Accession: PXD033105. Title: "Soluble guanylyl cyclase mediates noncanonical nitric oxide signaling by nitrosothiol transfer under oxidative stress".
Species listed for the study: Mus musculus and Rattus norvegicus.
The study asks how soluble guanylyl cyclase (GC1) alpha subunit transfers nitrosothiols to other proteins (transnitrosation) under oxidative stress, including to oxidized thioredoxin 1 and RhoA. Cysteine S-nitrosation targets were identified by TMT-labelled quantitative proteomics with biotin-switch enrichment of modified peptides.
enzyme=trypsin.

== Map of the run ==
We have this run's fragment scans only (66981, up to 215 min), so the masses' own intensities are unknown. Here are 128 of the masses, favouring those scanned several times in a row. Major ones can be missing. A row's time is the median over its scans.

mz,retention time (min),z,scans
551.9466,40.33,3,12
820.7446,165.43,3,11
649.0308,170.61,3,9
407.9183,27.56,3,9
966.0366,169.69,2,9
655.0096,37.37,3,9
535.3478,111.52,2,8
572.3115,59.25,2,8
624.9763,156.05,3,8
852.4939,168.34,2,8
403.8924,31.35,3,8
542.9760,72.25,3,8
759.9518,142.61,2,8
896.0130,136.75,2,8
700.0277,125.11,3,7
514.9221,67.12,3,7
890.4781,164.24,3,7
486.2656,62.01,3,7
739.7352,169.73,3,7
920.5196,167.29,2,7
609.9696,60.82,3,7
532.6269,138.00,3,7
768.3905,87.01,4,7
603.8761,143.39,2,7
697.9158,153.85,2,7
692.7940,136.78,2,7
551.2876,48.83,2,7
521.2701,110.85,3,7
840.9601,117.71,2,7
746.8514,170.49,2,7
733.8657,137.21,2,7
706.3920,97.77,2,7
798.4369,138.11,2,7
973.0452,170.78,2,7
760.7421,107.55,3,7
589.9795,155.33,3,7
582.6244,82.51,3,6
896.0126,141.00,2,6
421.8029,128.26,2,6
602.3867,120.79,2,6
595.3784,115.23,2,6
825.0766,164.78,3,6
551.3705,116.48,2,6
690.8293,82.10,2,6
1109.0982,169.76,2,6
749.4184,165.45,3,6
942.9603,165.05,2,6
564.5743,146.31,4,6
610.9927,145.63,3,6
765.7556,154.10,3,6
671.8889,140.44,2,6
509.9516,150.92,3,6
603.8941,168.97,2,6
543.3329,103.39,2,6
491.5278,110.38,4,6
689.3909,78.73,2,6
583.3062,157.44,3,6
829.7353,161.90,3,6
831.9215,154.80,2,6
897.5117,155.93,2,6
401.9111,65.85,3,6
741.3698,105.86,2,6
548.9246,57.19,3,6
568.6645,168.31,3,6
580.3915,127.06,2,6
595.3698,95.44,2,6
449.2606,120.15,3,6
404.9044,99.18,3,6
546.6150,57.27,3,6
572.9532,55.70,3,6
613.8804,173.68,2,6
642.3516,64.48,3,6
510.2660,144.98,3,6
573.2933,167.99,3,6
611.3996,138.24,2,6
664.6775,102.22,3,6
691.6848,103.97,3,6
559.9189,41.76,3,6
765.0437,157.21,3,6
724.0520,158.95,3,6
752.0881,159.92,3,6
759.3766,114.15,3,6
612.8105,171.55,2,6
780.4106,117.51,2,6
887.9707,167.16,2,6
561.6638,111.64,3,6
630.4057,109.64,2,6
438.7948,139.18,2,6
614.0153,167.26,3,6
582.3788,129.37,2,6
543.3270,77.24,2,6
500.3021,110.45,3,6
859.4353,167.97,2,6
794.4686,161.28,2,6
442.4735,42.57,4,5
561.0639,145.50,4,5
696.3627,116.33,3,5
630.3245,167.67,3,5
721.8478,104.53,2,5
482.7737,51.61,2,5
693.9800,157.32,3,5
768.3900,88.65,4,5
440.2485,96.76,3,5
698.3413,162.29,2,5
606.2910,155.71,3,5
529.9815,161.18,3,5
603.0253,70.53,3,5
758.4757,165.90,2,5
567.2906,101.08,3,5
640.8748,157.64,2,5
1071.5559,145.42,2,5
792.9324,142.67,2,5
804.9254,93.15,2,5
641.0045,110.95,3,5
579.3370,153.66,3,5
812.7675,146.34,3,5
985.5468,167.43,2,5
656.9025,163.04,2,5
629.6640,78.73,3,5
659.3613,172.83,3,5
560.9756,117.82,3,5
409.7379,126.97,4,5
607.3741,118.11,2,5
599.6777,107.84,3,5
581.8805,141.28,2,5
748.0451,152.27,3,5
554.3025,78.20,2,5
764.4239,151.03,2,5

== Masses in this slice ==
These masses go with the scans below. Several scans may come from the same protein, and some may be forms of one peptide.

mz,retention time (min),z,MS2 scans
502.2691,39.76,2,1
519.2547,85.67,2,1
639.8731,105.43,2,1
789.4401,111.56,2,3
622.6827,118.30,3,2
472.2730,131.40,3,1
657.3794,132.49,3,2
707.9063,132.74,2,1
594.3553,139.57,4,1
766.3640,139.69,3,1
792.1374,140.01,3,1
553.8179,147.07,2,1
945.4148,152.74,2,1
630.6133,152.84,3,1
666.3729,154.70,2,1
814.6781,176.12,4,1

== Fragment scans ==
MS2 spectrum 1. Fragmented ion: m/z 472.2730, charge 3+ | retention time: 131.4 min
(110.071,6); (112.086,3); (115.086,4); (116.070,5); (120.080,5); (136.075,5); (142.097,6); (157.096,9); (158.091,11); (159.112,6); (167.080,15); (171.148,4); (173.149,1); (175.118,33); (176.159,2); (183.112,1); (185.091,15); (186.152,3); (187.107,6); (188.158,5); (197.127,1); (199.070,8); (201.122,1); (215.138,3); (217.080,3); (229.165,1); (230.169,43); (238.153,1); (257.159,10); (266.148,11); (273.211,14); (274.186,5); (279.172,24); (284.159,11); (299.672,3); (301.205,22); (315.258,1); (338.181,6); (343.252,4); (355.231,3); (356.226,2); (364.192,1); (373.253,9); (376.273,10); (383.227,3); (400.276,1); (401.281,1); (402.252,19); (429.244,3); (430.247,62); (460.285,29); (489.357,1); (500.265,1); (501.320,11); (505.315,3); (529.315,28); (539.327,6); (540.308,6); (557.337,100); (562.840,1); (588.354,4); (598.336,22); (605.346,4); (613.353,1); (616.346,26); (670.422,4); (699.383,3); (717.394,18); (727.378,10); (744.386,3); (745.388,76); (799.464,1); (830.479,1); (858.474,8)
Top candidate: [TMT6plex]-AEVSELPSVVR [secure]
Protein: Glycine--tRNA ligase (Gars1, Q5I0G4, Rattus norvegicus)
Fragment assignments: imm R-NH3 112.086, int(PS-CO) 157.096, y(1)-NH3 158.091, int(VS-CO) 159.112, int(PS-H2O) 167.080, y(1) 175.118, int(PS) 185.091, int(VS) 187.107, int(SE-H2O) 199.070, int(SE) 217.080, intact tag 230.169, y(2)-NH3 257.159, int(PSV-H2O) 266.148, a(1) 273.211, y(2) 274.186, y(5)++ 279.172, int(PSV) 284.159, b(1) 301.205, y(3)-NH3 356.226, y(3) 373.253, int(PSVV) 383.227, a(2) 402.252, b(2) 430.247, y(4) 460.285, a(3) 501.320, b(3) 529.315, y(5)-H2O 539.327, y(5)-NH3 540.308, y(5) 557.337, a(4) 588.354, b(4)-H2O 598.336, b(4) 616.346, y(6) 670.422, a(5) 717.394, b(5)-H2O 727.378, b(5) 745.388, y(7) 799.464, a(6) 830.479, b(6) 858.474

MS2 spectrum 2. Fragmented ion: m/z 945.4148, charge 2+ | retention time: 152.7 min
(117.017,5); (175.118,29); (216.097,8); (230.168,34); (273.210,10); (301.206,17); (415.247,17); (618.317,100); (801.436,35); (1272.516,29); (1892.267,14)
Top candidate: [TMT6plex]-ANPYEC[Methylthio]GFDPTSSAR [probable]
Protein: NADH-ubiquinone oxidoreductase chain 3 (Mt-nd3, P05506, Rattus norvegicus)
Fragment assignments: y(1) 175.118, intact tag 230.168, a(1) 273.210, b(1) 301.206, b(2) 415.247, y(6) 618.317, b(9) 1272.516

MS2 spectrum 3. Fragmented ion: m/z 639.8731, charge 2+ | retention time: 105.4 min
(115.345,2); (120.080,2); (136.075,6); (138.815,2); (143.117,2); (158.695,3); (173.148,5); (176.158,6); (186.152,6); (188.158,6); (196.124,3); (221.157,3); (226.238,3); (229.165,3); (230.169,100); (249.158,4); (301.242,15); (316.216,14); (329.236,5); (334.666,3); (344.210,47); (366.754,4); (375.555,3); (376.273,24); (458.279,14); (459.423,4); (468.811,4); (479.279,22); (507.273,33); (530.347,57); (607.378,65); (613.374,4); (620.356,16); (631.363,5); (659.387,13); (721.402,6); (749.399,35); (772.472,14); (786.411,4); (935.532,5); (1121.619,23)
Top candidate: [TMT6plex]-NYLEPGK[TMT6plex] [secure]
Protein: Sarcoplasmic/endoplasmic reticulum calcium ATPase 2 (Atp2a2, P11507, Rattus norvegicus)
Fragment assignments: imm Y 136.075, intact tag 230.169, a(1) 316.216, b(1) 344.210, y(1) 376.273, a(2) 479.279, b(2) 507.273, y(3) 530.347, b(3) 620.356, precursor-NH3++ 631.363, y(4) 659.387, a(4) 721.402, b(4) 749.399, y(5) 772.472, y(6) 935.532

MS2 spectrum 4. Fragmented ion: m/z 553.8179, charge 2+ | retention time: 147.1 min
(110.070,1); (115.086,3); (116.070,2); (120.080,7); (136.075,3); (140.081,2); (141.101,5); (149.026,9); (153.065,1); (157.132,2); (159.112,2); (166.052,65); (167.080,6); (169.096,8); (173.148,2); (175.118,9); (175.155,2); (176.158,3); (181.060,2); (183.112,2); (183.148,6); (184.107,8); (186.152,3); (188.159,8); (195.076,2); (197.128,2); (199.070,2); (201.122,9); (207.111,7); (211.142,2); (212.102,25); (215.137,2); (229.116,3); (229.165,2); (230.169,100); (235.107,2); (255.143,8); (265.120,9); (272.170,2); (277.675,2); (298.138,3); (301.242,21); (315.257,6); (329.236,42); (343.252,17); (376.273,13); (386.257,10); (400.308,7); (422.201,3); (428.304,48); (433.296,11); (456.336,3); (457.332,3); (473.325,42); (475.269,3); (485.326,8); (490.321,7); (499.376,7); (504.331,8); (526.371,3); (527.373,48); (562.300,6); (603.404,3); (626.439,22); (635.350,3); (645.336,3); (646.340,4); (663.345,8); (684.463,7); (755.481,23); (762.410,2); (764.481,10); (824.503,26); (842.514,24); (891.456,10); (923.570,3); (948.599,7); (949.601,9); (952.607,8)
Top candidate: [TMT6plex]-VVVVESVM[Oxidation] [secure]
Protein: Sodium- and chloride-dependent creatine transporter 1 (Slc6a8, P28570, Rattus norvegicus)
Fragment assignments: y(1) 166.052, y(2)-CH4SO 201.122, int(VE) 229.116, intact tag 230.169, y(2) 265.120, a(1) 301.242, b(1) 329.236, a(2) 400.308, b(2) 428.304, a(3) 499.376, b(3) 527.373, b(4) 626.439, b(5) 755.481, b(6)-H2O 824.503, b(6) 842.514, b(7)-H2O 923.570

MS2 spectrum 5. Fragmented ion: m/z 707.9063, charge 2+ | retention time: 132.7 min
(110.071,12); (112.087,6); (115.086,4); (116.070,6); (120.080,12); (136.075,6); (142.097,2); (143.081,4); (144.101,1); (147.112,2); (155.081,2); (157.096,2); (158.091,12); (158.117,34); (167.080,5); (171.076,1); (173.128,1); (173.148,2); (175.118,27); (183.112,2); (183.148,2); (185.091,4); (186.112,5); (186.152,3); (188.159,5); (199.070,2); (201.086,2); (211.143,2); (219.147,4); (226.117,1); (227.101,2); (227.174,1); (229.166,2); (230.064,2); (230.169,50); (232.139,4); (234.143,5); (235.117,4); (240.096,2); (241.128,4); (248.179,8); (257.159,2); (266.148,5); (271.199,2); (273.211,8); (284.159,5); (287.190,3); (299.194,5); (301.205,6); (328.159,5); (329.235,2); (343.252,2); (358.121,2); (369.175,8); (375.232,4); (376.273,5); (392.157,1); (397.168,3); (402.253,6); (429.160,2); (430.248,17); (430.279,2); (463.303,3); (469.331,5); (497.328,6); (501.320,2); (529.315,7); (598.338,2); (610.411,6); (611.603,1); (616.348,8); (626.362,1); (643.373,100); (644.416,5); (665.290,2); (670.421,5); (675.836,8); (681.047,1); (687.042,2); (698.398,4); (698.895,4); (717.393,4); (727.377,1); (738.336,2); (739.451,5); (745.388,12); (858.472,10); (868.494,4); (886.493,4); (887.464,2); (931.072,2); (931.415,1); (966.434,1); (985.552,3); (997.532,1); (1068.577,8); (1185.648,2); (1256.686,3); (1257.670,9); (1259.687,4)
The same neutral mass as scan 1, in a different charge state. Recurring here: that scan's b(1), b(2), b(3), b(4), b(5), b(6), y(1) and y(6).
Top candidate: [TMT6plex]-AEVSELPSVVR [secure]
Protein: Glycine--tRNA ligase (Gars1, Q5I0G4, Rattus norvegicus)
Fragment assignments: imm R-NH3 112.087, y(1)-NH3 158.091, y(1) 175.118, intact tag 230.169, y(2)-NH3 257.159, int(PSV-H2O) 266.148, a(1) 273.211, int(PSV) 284.159, b(1) 301.205, a(2) 402.253, b(2) 430.248, a(3) 501.320, b(3) 529.315, b(4)-H2O 598.338, b(4) 616.348, y(6) 670.421, precursor-H2O++ 698.895, a(5) 717.393, b(5)-H2O 727.377, b(5) 745.388, b(6) 858.472, y(8) 886.493

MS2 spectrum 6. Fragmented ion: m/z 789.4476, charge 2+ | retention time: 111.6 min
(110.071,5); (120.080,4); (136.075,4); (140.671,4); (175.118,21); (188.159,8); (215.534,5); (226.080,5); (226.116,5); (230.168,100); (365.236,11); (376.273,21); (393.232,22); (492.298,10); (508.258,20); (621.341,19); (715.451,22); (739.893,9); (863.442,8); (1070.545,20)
Top candidate: [TMT6plex]-YVENQPLEK[TMT6plex] [secure]
Protein: Origin recognition complex subunit 3 (Orc3, Q4R180, Rattus norvegicus)
Fragment assignments: imm Y 136.075, intact tag 230.168, a(1) 365.236, y(1) 376.273, b(1) 393.232, b(2) 492.298, b(3) 621.341, y(4) 715.451, b(5) 863.442

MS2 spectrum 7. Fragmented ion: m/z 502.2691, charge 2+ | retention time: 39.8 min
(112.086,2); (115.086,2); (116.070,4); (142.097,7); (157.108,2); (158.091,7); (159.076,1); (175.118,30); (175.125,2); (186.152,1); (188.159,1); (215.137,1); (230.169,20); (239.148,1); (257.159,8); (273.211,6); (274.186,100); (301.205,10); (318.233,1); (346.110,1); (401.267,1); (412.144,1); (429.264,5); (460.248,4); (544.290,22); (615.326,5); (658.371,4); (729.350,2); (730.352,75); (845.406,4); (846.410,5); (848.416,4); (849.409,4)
Top candidate: [TMT6plex]-AQDADVR [secure]
Protein: Sodium- and chloride-dependent creatine transporter 1 (Slc6a8, P28570, Rattus norvegicus)
Fragment assignments: imm R-NH3 112.086, y(1)-H2O 157.108, y(1)-NH3 158.091, y(1) 175.118, intact tag 230.169, y(2)-NH3 257.159, a(1) 273.211, y(2) 274.186, b(1) 301.205, a(2) 401.267, b(2) 429.264, y(4) 460.248, b(3) 544.290, b(4) 615.326, b(5) 730.352

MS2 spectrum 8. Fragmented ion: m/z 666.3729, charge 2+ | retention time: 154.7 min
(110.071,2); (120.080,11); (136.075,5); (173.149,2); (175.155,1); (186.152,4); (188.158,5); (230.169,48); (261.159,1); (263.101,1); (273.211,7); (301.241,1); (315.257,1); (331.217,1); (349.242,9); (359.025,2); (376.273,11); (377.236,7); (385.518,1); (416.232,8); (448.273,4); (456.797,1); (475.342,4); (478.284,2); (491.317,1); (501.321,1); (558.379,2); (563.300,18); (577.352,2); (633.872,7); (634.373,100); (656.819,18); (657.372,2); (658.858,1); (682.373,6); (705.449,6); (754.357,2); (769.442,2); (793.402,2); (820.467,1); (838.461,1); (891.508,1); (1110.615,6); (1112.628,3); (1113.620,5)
Top candidate: [TMT6plex]-FADFM[Oxidation]VK[TMT6plex] [secure]
Protein: Glycine--tRNA ligase (Gars1, Q5I0G4, Rattus norvegicus)
Fragment assignments: imm F 120.080, intact tag 230.169, a(1) 349.242, y(1) 376.273, b(1) 377.236, b(2) 448.273, y(2) 475.342, y(3)-CH4SO 558.379, b(3) 563.300, precursor-CH4SO++ 634.373, precursor-H2O++ 657.372, y(4)-CH4SO 705.449, y(4) 769.442, b(5)-CH4SO 793.402, y(5)-CH4SO 820.467, y(6)-CH4SO 891.508

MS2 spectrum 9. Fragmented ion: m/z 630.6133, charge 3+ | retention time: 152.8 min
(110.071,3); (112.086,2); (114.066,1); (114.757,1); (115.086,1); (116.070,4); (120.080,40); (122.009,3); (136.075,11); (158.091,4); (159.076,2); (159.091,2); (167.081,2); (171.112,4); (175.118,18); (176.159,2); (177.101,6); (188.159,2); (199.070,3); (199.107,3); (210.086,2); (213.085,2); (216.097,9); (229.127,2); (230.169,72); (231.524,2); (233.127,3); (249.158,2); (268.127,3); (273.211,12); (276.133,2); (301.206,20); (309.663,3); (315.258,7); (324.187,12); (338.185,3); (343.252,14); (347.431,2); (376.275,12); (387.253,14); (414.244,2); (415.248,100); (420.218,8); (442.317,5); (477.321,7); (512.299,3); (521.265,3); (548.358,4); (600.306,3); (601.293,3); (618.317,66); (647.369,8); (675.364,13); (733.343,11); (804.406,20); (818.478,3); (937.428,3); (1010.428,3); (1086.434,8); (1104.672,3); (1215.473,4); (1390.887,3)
The same neutral mass as scan 2, at another charge and at about the same time. The peaks in common include scan 2's b(1), b(2), y(1) and y(6).
Top candidate: [TMT6plex]-ANPYEC[Methylthio]GFDPTSSAR [secure]
Protein: NADH-ubiquinone oxidoreductase chain 3 (Mt-nd3, P05506, Rattus norvegicus)
Fragment assignments: imm R-NH3 112.086, imm F 120.080, imm Y 136.075, y(1)-NH3 158.091, int(SA) 159.076, int(PT-CO) 171.112, y(1) 175.118, int(PT) 199.107, int(DP) 213.085, y(2)-NH3 229.127, intact tag 230.169, a(1) 273.211, b(1) 301.206, y(6)++ 309.663, a(2) 387.253, b(2) 415.248, y(4) 420.218, b(3) 512.299, y(5) 521.265, y(6)-H2O 600.306, y(6)-NH3 601.293, y(6) 618.317, a(4) 647.369, b(4) 675.364, y(7) 733.343, b(5) 804.406, y(9) 937.428, b(7) 1010.428, y(10) 1086.434, y(11) 1215.473

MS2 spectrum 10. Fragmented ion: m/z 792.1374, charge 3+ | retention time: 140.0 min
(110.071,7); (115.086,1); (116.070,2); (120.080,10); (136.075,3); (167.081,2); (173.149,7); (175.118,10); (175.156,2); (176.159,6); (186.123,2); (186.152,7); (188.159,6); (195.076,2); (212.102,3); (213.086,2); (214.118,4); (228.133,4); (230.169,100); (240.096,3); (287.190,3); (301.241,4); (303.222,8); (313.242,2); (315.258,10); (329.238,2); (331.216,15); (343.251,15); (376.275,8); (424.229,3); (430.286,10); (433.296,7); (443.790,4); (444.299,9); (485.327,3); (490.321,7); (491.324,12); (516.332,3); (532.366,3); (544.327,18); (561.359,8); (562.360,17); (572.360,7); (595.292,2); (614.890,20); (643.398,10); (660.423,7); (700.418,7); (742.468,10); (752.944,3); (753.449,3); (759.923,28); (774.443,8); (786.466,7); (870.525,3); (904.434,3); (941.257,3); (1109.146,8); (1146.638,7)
Top candidate: [TMT6plex]-TVNVVQFEPNK[TMT6plex]GAVGK[TMT6plex] [secure]
Protein: Glycine--tRNA ligase (Gars1, Q5I0G4, Rattus norvegicus)
Fragment assignments: imm F 120.080, int(GAV) 228.133, intact tag 230.169, a(1) 303.222, b(1) 331.216, y(1) 376.275, b(2) 430.286, y(2) 433.296, a(3) 516.332, y(3) 532.366, b(3) 544.327, y(8)++ 614.890, b(4) 643.398, y(5) 660.423, b(5) 742.468, y(10)++ 752.944, y(10)++ isotope 753.449, precursor-NH3+++ 786.466, b(6) 870.525, b(8) 1146.638

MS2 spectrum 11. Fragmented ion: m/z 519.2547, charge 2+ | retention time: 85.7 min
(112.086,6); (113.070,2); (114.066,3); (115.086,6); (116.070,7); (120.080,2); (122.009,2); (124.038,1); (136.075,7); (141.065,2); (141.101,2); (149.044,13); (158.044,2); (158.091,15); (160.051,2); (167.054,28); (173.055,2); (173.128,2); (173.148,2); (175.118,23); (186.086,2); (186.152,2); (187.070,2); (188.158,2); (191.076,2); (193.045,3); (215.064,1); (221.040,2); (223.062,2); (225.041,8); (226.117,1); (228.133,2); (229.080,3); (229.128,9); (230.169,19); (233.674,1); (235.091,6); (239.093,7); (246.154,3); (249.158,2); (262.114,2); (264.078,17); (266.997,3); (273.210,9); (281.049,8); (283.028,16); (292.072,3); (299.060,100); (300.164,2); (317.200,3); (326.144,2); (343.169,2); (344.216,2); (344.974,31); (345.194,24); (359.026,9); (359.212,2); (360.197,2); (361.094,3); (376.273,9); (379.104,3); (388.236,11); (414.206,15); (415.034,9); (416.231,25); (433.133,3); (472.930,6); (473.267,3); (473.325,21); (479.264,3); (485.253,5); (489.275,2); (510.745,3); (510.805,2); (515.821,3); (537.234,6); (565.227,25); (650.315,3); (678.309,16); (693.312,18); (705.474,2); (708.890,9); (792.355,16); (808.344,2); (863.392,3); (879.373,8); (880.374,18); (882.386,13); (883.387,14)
Top candidate: [TMT6plex]-DAC[Methylthio]LNAR [secure]
Protein: Sarcoplasmic/endoplasmic reticulum calcium ATPase 2 (Atp2a2, P11507, Rattus norvegicus)
Fragment assignments: imm R-NH3 112.086, y(1)-NH3 158.091, y(1) 175.118, y(2)-NH3 229.128, intact tag 230.169, y(2) 246.154, a(1) 317.200, y(3)-NH3 343.169, b(1) 345.194, y(3) 360.197, a(2) 388.236, b(2) 416.231, precursor-NH3++ 510.745, a(3) 537.234, b(3) 565.227, a(4) 650.315, b(4) 678.309, y(6) 693.312, b(5) 792.355, b(6) 863.392

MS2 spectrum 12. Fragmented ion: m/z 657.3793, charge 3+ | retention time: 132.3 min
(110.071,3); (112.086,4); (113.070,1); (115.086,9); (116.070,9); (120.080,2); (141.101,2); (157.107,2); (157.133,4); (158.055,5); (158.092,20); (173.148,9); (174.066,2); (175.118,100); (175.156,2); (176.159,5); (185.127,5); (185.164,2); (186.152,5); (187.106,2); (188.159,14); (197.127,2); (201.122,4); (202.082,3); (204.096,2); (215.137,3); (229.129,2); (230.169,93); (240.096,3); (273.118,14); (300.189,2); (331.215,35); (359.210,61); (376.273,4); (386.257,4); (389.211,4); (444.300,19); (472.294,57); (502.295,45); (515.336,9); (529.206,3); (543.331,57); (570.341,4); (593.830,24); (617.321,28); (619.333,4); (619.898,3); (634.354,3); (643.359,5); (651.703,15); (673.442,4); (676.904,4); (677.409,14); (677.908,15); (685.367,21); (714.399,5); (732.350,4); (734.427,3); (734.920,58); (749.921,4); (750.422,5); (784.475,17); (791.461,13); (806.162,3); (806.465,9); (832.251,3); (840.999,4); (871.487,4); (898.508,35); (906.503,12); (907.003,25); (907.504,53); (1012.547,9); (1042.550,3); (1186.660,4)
Top candidate: [TMT6plex]-ELALQPK[TMT6plex]DDIVDR [secure]
Protein: Glycine--tRNA ligase (Gars1, Q5I0G4, Rattus norvegicus)
Fragment assignments: imm R-NH3 112.086, y(1)-H2O 157.107, int(LA-CO) 157.133, y(1)-NH3 158.092, y(1) 175.118, int(LA) 185.127, intact tag 230.169, y(2)-NH3 273.118, a(1) 331.215, b(1) 359.210, y(3) 389.211, a(2) 444.300, b(2) 472.294, y(4) 502.295, a(3) 515.336, b(3) 543.331, int(PK[TMT6plex]D) 570.341, y(8)++ 593.830, y(5) 617.321, b(7)++ 619.898, precursor-NH3+++ 651.703, b(8)++ 677.409, b(8)++ isotope 677.908, int(PK[TMT6plex]DD) 685.367, y(10)++ 714.399, y(6) 732.350, b(9)++ 734.920, y(11)++ 749.921, y(11)++ isotope 750.422, b(5) 784.475, b(10)++ 791.461, y(12)++ 806.465, b(11)++ 840.999, b(12)++ 898.508, y(8) 1186.660

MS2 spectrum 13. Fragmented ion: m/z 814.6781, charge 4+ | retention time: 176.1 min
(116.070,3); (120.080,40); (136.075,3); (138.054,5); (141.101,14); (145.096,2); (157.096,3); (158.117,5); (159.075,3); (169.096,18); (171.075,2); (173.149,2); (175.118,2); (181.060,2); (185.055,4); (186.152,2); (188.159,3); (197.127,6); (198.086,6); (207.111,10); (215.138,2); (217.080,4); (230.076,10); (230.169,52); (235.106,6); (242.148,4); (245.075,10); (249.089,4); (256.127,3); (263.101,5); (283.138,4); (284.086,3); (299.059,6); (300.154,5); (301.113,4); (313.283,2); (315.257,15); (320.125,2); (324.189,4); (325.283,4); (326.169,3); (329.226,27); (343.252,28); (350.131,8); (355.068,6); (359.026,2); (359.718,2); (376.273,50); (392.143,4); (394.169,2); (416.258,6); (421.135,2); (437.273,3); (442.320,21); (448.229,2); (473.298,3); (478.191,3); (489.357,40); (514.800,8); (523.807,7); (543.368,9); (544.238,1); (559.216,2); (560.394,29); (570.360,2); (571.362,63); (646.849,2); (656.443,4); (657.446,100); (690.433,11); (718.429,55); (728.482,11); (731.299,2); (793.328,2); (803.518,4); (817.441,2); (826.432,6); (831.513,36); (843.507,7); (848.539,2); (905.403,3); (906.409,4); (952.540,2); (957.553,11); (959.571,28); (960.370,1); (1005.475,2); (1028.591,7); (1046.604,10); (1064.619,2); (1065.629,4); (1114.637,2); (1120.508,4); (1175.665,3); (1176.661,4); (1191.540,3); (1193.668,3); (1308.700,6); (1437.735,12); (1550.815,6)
Top candidate: [TMT6plex]-IVEFLQSFDEITAM[Oxidation]TGDGVNDAPALK[TMT6plex] [probable]
Protein: Sarcoplasmic/endoplasmic reticulum calcium ATPase 2 (Atp2a2, P11507, Rattus norvegicus)
Fragment assignments: imm F 120.080, int(AP-CO) 141.101, int(GV) 157.096, int(TG) 159.075, int(AP) 169.096, int(IT-H2O) 197.127, int(SF-CO) 207.111, int(IT) 215.138, int(DE-CO) 217.080, int(ND) 230.076, intact tag 230.169, int(SF) 235.106, int(LQ) 242.148, int(DE) 245.075, int(M[Oxidation]T) 249.089, int(FD) 263.101, int(NDA) 301.113, a(1) 315.257, int(TAM[Oxidation]) 320.125, y(4)++ 329.226, b(1) 343.252, int(SFD) 350.131, y(1) 376.273, int(FDE) 392.143, int(M[Oxidation]TGD) 421.135, b(2) 442.320, int(QSFD) 478.191, y(2) 489.357, a(3) 543.368, y(3) 560.394, b(3) 571.362, y(4) 657.446, a(4) 690.433, b(4) 718.429, y(5) 728.482, a(5) 803.518, b(5) 831.513, y(6) 843.507, y(7) 957.553, b(6) 959.571, b(7)-H2O 1028.591, b(7) 1046.604, b(8)-H2O 1175.665, b(8)-H2O isotope 1176.661, b(8) 1193.668, b(9) 1308.700, b(10) 1437.735, b(11) 1550.815

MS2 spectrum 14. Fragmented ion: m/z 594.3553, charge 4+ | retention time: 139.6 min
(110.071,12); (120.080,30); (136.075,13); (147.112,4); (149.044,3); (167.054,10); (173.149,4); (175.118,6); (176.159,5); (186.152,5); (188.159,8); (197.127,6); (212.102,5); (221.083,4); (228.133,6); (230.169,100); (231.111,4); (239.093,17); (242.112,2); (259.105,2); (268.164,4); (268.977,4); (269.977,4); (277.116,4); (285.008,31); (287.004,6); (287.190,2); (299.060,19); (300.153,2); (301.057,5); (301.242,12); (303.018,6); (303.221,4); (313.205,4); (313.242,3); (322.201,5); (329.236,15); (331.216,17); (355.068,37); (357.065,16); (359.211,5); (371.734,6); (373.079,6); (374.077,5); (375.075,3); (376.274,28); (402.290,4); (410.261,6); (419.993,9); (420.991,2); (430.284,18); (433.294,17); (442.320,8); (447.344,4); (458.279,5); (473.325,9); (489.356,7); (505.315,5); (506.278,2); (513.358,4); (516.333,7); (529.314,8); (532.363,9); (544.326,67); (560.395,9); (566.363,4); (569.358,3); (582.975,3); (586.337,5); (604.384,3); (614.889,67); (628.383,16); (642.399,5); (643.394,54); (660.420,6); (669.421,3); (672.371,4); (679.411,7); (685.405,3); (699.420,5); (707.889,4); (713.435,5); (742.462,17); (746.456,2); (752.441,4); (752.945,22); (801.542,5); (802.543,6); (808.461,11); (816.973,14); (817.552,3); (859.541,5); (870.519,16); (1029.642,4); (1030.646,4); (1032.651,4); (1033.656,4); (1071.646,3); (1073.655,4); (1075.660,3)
The same neutral mass as scan 10, at another charge and at about the same time. Recurring here: scan 10's b(5), b(6), y(1), y(2), y(3), y(5), y(8)++ and y(10)++.
Top candidate: [TMT6plex]-TVNVVQFEPNK[TMT6plex]GAVGK[TMT6plex] [secure]
Protein: Glycine--tRNA ligase (Gars1, Q5I0G4, Rattus norvegicus)
Fragment assignments: imm F 120.080, int(PN) 212.102, int(VQ) 228.133, intact tag 230.169, int(FE-H2O) 259.105, int(FE) 277.116, a(1) 303.221, y(5)-NH3++ 322.201, b(1) 331.216, y(1) 376.274, a(2) 402.290, y(8)+++ 410.261, b(2) 430.284, y(2) 433.294, a(3) 516.333, y(3) 532.363, b(3) 544.326, y(7)++ 566.363, int(PNK[TMT6plex]) 569.358, y(8)++ 614.889, b(4) 643.394, y(5) 660.420, y(9)++ 679.411, b(5) 742.462, y(10)++ 752.945, y(11)-NH3++ 808.461, y(11)++ 816.973, b(6) 870.519

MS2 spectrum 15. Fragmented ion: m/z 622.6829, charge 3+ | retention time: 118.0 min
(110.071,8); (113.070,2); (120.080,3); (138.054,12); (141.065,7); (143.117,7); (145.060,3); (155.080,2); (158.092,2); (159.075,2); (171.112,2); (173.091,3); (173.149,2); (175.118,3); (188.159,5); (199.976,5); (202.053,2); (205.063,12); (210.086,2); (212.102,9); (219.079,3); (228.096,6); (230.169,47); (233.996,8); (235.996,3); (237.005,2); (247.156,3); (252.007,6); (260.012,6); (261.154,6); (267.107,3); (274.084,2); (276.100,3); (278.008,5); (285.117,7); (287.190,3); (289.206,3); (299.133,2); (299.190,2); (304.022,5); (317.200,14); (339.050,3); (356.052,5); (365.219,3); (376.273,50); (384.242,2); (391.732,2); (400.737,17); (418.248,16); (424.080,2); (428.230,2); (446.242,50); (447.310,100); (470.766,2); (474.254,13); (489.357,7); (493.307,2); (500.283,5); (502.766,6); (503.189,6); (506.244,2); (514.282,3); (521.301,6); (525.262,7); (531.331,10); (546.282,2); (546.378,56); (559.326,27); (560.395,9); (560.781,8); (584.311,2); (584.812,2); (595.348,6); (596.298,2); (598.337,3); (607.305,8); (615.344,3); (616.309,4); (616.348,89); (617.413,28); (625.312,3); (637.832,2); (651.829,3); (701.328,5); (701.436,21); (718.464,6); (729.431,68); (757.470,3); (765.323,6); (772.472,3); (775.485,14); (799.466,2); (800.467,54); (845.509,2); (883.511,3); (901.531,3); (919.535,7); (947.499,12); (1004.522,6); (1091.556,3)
Top candidate: [TMT6plex]-SEIGIAM[Oxidation]GSGTAVAK[TMT6plex] [secure]
Protein: Sarcoplasmic/endoplasmic reticulum calcium ATPase 2 (Atp2a2, P11507, Rattus norvegicus)
Fragment assignments: int(GT-H2O) 141.065, int(IG-CO) 143.117, int(GS) 145.060, int(TA-H2O) 155.080, int(GT) 159.075, int(IG) 171.112, int(TA) 173.091, int(M[Oxidation]G) 205.063, int(AM[Oxidation]) 219.079, intact tag 230.169, int(AM[Oxidation]G) 276.100, a(1) 289.206, b(1) 317.200, y(1) 376.273, a(2) 418.248, b(2)-H2O 428.230, b(2) 446.242, y(2) 447.310, a(3) 531.331, y(3) 546.378, b(3) 559.326, b(4)-H2O 598.337, b(4) 616.348, y(4) 617.413, y(5)-NH3 701.436, y(5) 718.464, b(5) 729.431, y(6)-H2O 757.470, a(6) 772.472, y(6) 775.485, b(6) 800.467, y(8)-H2O 901.531, y(8) 919.535, b(7) 947.499, b(8) 1004.522, b(9) 1091.556

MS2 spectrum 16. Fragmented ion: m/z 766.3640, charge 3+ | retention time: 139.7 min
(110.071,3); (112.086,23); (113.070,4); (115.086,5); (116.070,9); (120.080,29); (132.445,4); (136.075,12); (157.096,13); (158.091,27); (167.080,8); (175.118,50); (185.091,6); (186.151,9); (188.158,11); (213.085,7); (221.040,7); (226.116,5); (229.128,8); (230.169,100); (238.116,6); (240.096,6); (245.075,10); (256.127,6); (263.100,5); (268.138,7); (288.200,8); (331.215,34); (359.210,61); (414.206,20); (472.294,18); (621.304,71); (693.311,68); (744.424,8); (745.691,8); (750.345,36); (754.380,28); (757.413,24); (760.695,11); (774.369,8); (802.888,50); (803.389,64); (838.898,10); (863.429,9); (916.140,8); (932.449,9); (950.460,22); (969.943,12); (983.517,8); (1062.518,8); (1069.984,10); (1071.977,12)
Top candidate: [TMT6plex]-EFDELSPSAQRDAC[Methylthio]LNAR [probable]
Protein: Sarcoplasmic/endoplasmic reticulum calcium ATPase 2 (Atp2a2, P11507, Rattus norvegicus)
Fragment assignments: imm R-NH3 112.086, imm F 120.080, int(SP-CO) 157.096, y(1)-NH3 158.091, int(SP-H2O) 167.080, y(1) 175.118, int(SP) 185.091, int(AC[Methylthio]) 221.040, y(2)-NH3 229.128, intact tag 230.169, int(PSA-H2O) 238.116, int(DE) 245.075, int(PSA) 256.127, int(FD) 263.100, a(1) 331.215, b(1) 359.210, b(3) 621.304, y(6) 693.311, b(4) 750.345, y(14)++ 774.369, b(12)++ 802.888, b(12)++ isotope 803.389, y(15)++ 838.898, b(5) 863.429, b(6)-H2O 932.449, b(6) 950.460, y(17)++ 969.943

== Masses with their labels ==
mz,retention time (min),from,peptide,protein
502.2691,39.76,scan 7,[TMT6plex]-AQDADVR,Slc6a8
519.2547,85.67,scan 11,[TMT6plex]-DAC[Methylthio]LNAR,Atp2a2
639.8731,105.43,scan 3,[TMT6plex]-NYLEPGK[TMT6plex],Atp2a2
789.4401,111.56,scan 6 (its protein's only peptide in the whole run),[TMT6plex]-YVENQPLEK[TMT6plex],Orc3 (rests on one peptide)
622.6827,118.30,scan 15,[TMT6plex]-SEIGIAM[Oxidation]GSGTAVAK[TMT6plex],Atp2a2
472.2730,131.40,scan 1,[TMT6plex]-AEVSELPSVVR,Gars1
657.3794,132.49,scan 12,[TMT6plex]-ELALQPK[TMT6plex]DDIVDR,Gars1
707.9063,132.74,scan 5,[TMT6plex]-AEVSELPSVVR,Gars1
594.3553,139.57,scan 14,[TMT6plex]-TVNVVQFEPNK[TMT6plex]GAVGK[TMT6plex],Gars1
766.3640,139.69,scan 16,[TMT6plex]-EFDELSPSAQRDAC[Methylthio]LNAR,Atp2a2
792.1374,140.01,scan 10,[TMT6plex]-TVNVVQFEPNK[TMT6plex]GAVGK[TMT6plex],Gars1
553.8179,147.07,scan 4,[TMT6plex]-VVVVESVM[Oxidation],Slc6a8
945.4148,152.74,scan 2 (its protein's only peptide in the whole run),[TMT6plex]-ANPYEC[Methylthio]GFDPTSSAR,Mt-nd3 (rests on one peptide)
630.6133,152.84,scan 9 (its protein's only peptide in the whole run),[TMT6plex]-ANPYEC[Methylthio]GFDPTSSAR,Mt-nd3 (rests on one peptide)
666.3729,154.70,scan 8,[TMT6plex]-FADFM[Oxidation]VK[TMT6plex],Gars1
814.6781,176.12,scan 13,[TMT6plex]-IVEFLQSFDEITAM[Oxidation]TGDGVNDAPALK[TMT6plex],Atp2a2

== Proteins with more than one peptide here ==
- Scans 1, 5, 8, 10, 12 and 14: 4 peptides of Glycine--tRNA ligase (Gars1, Q5I0G4, Rattus norvegicus). These scans cover residues 98-110, 187-193, 480-495 and 686-696 of its 728 residues.
- Scans 3, 11, 13, 15 and 16: 5 peptides of Sarcoplasmic/endoplasmic reticulum calcium ATPase 2 (Atp2a2, P11507, Rattus norvegicus). These scans cover residues 656-673, 686-711, 713-727 and 989-995 of its 1043 residues.
- Scans 4 and 7: 2 peptides of Sodium- and chloride-dependent creatine transporter 1 (Slc6a8, P28570, Rattus norvegicus). These scans cover residues 608-614 and 628-635 of its 635 residues.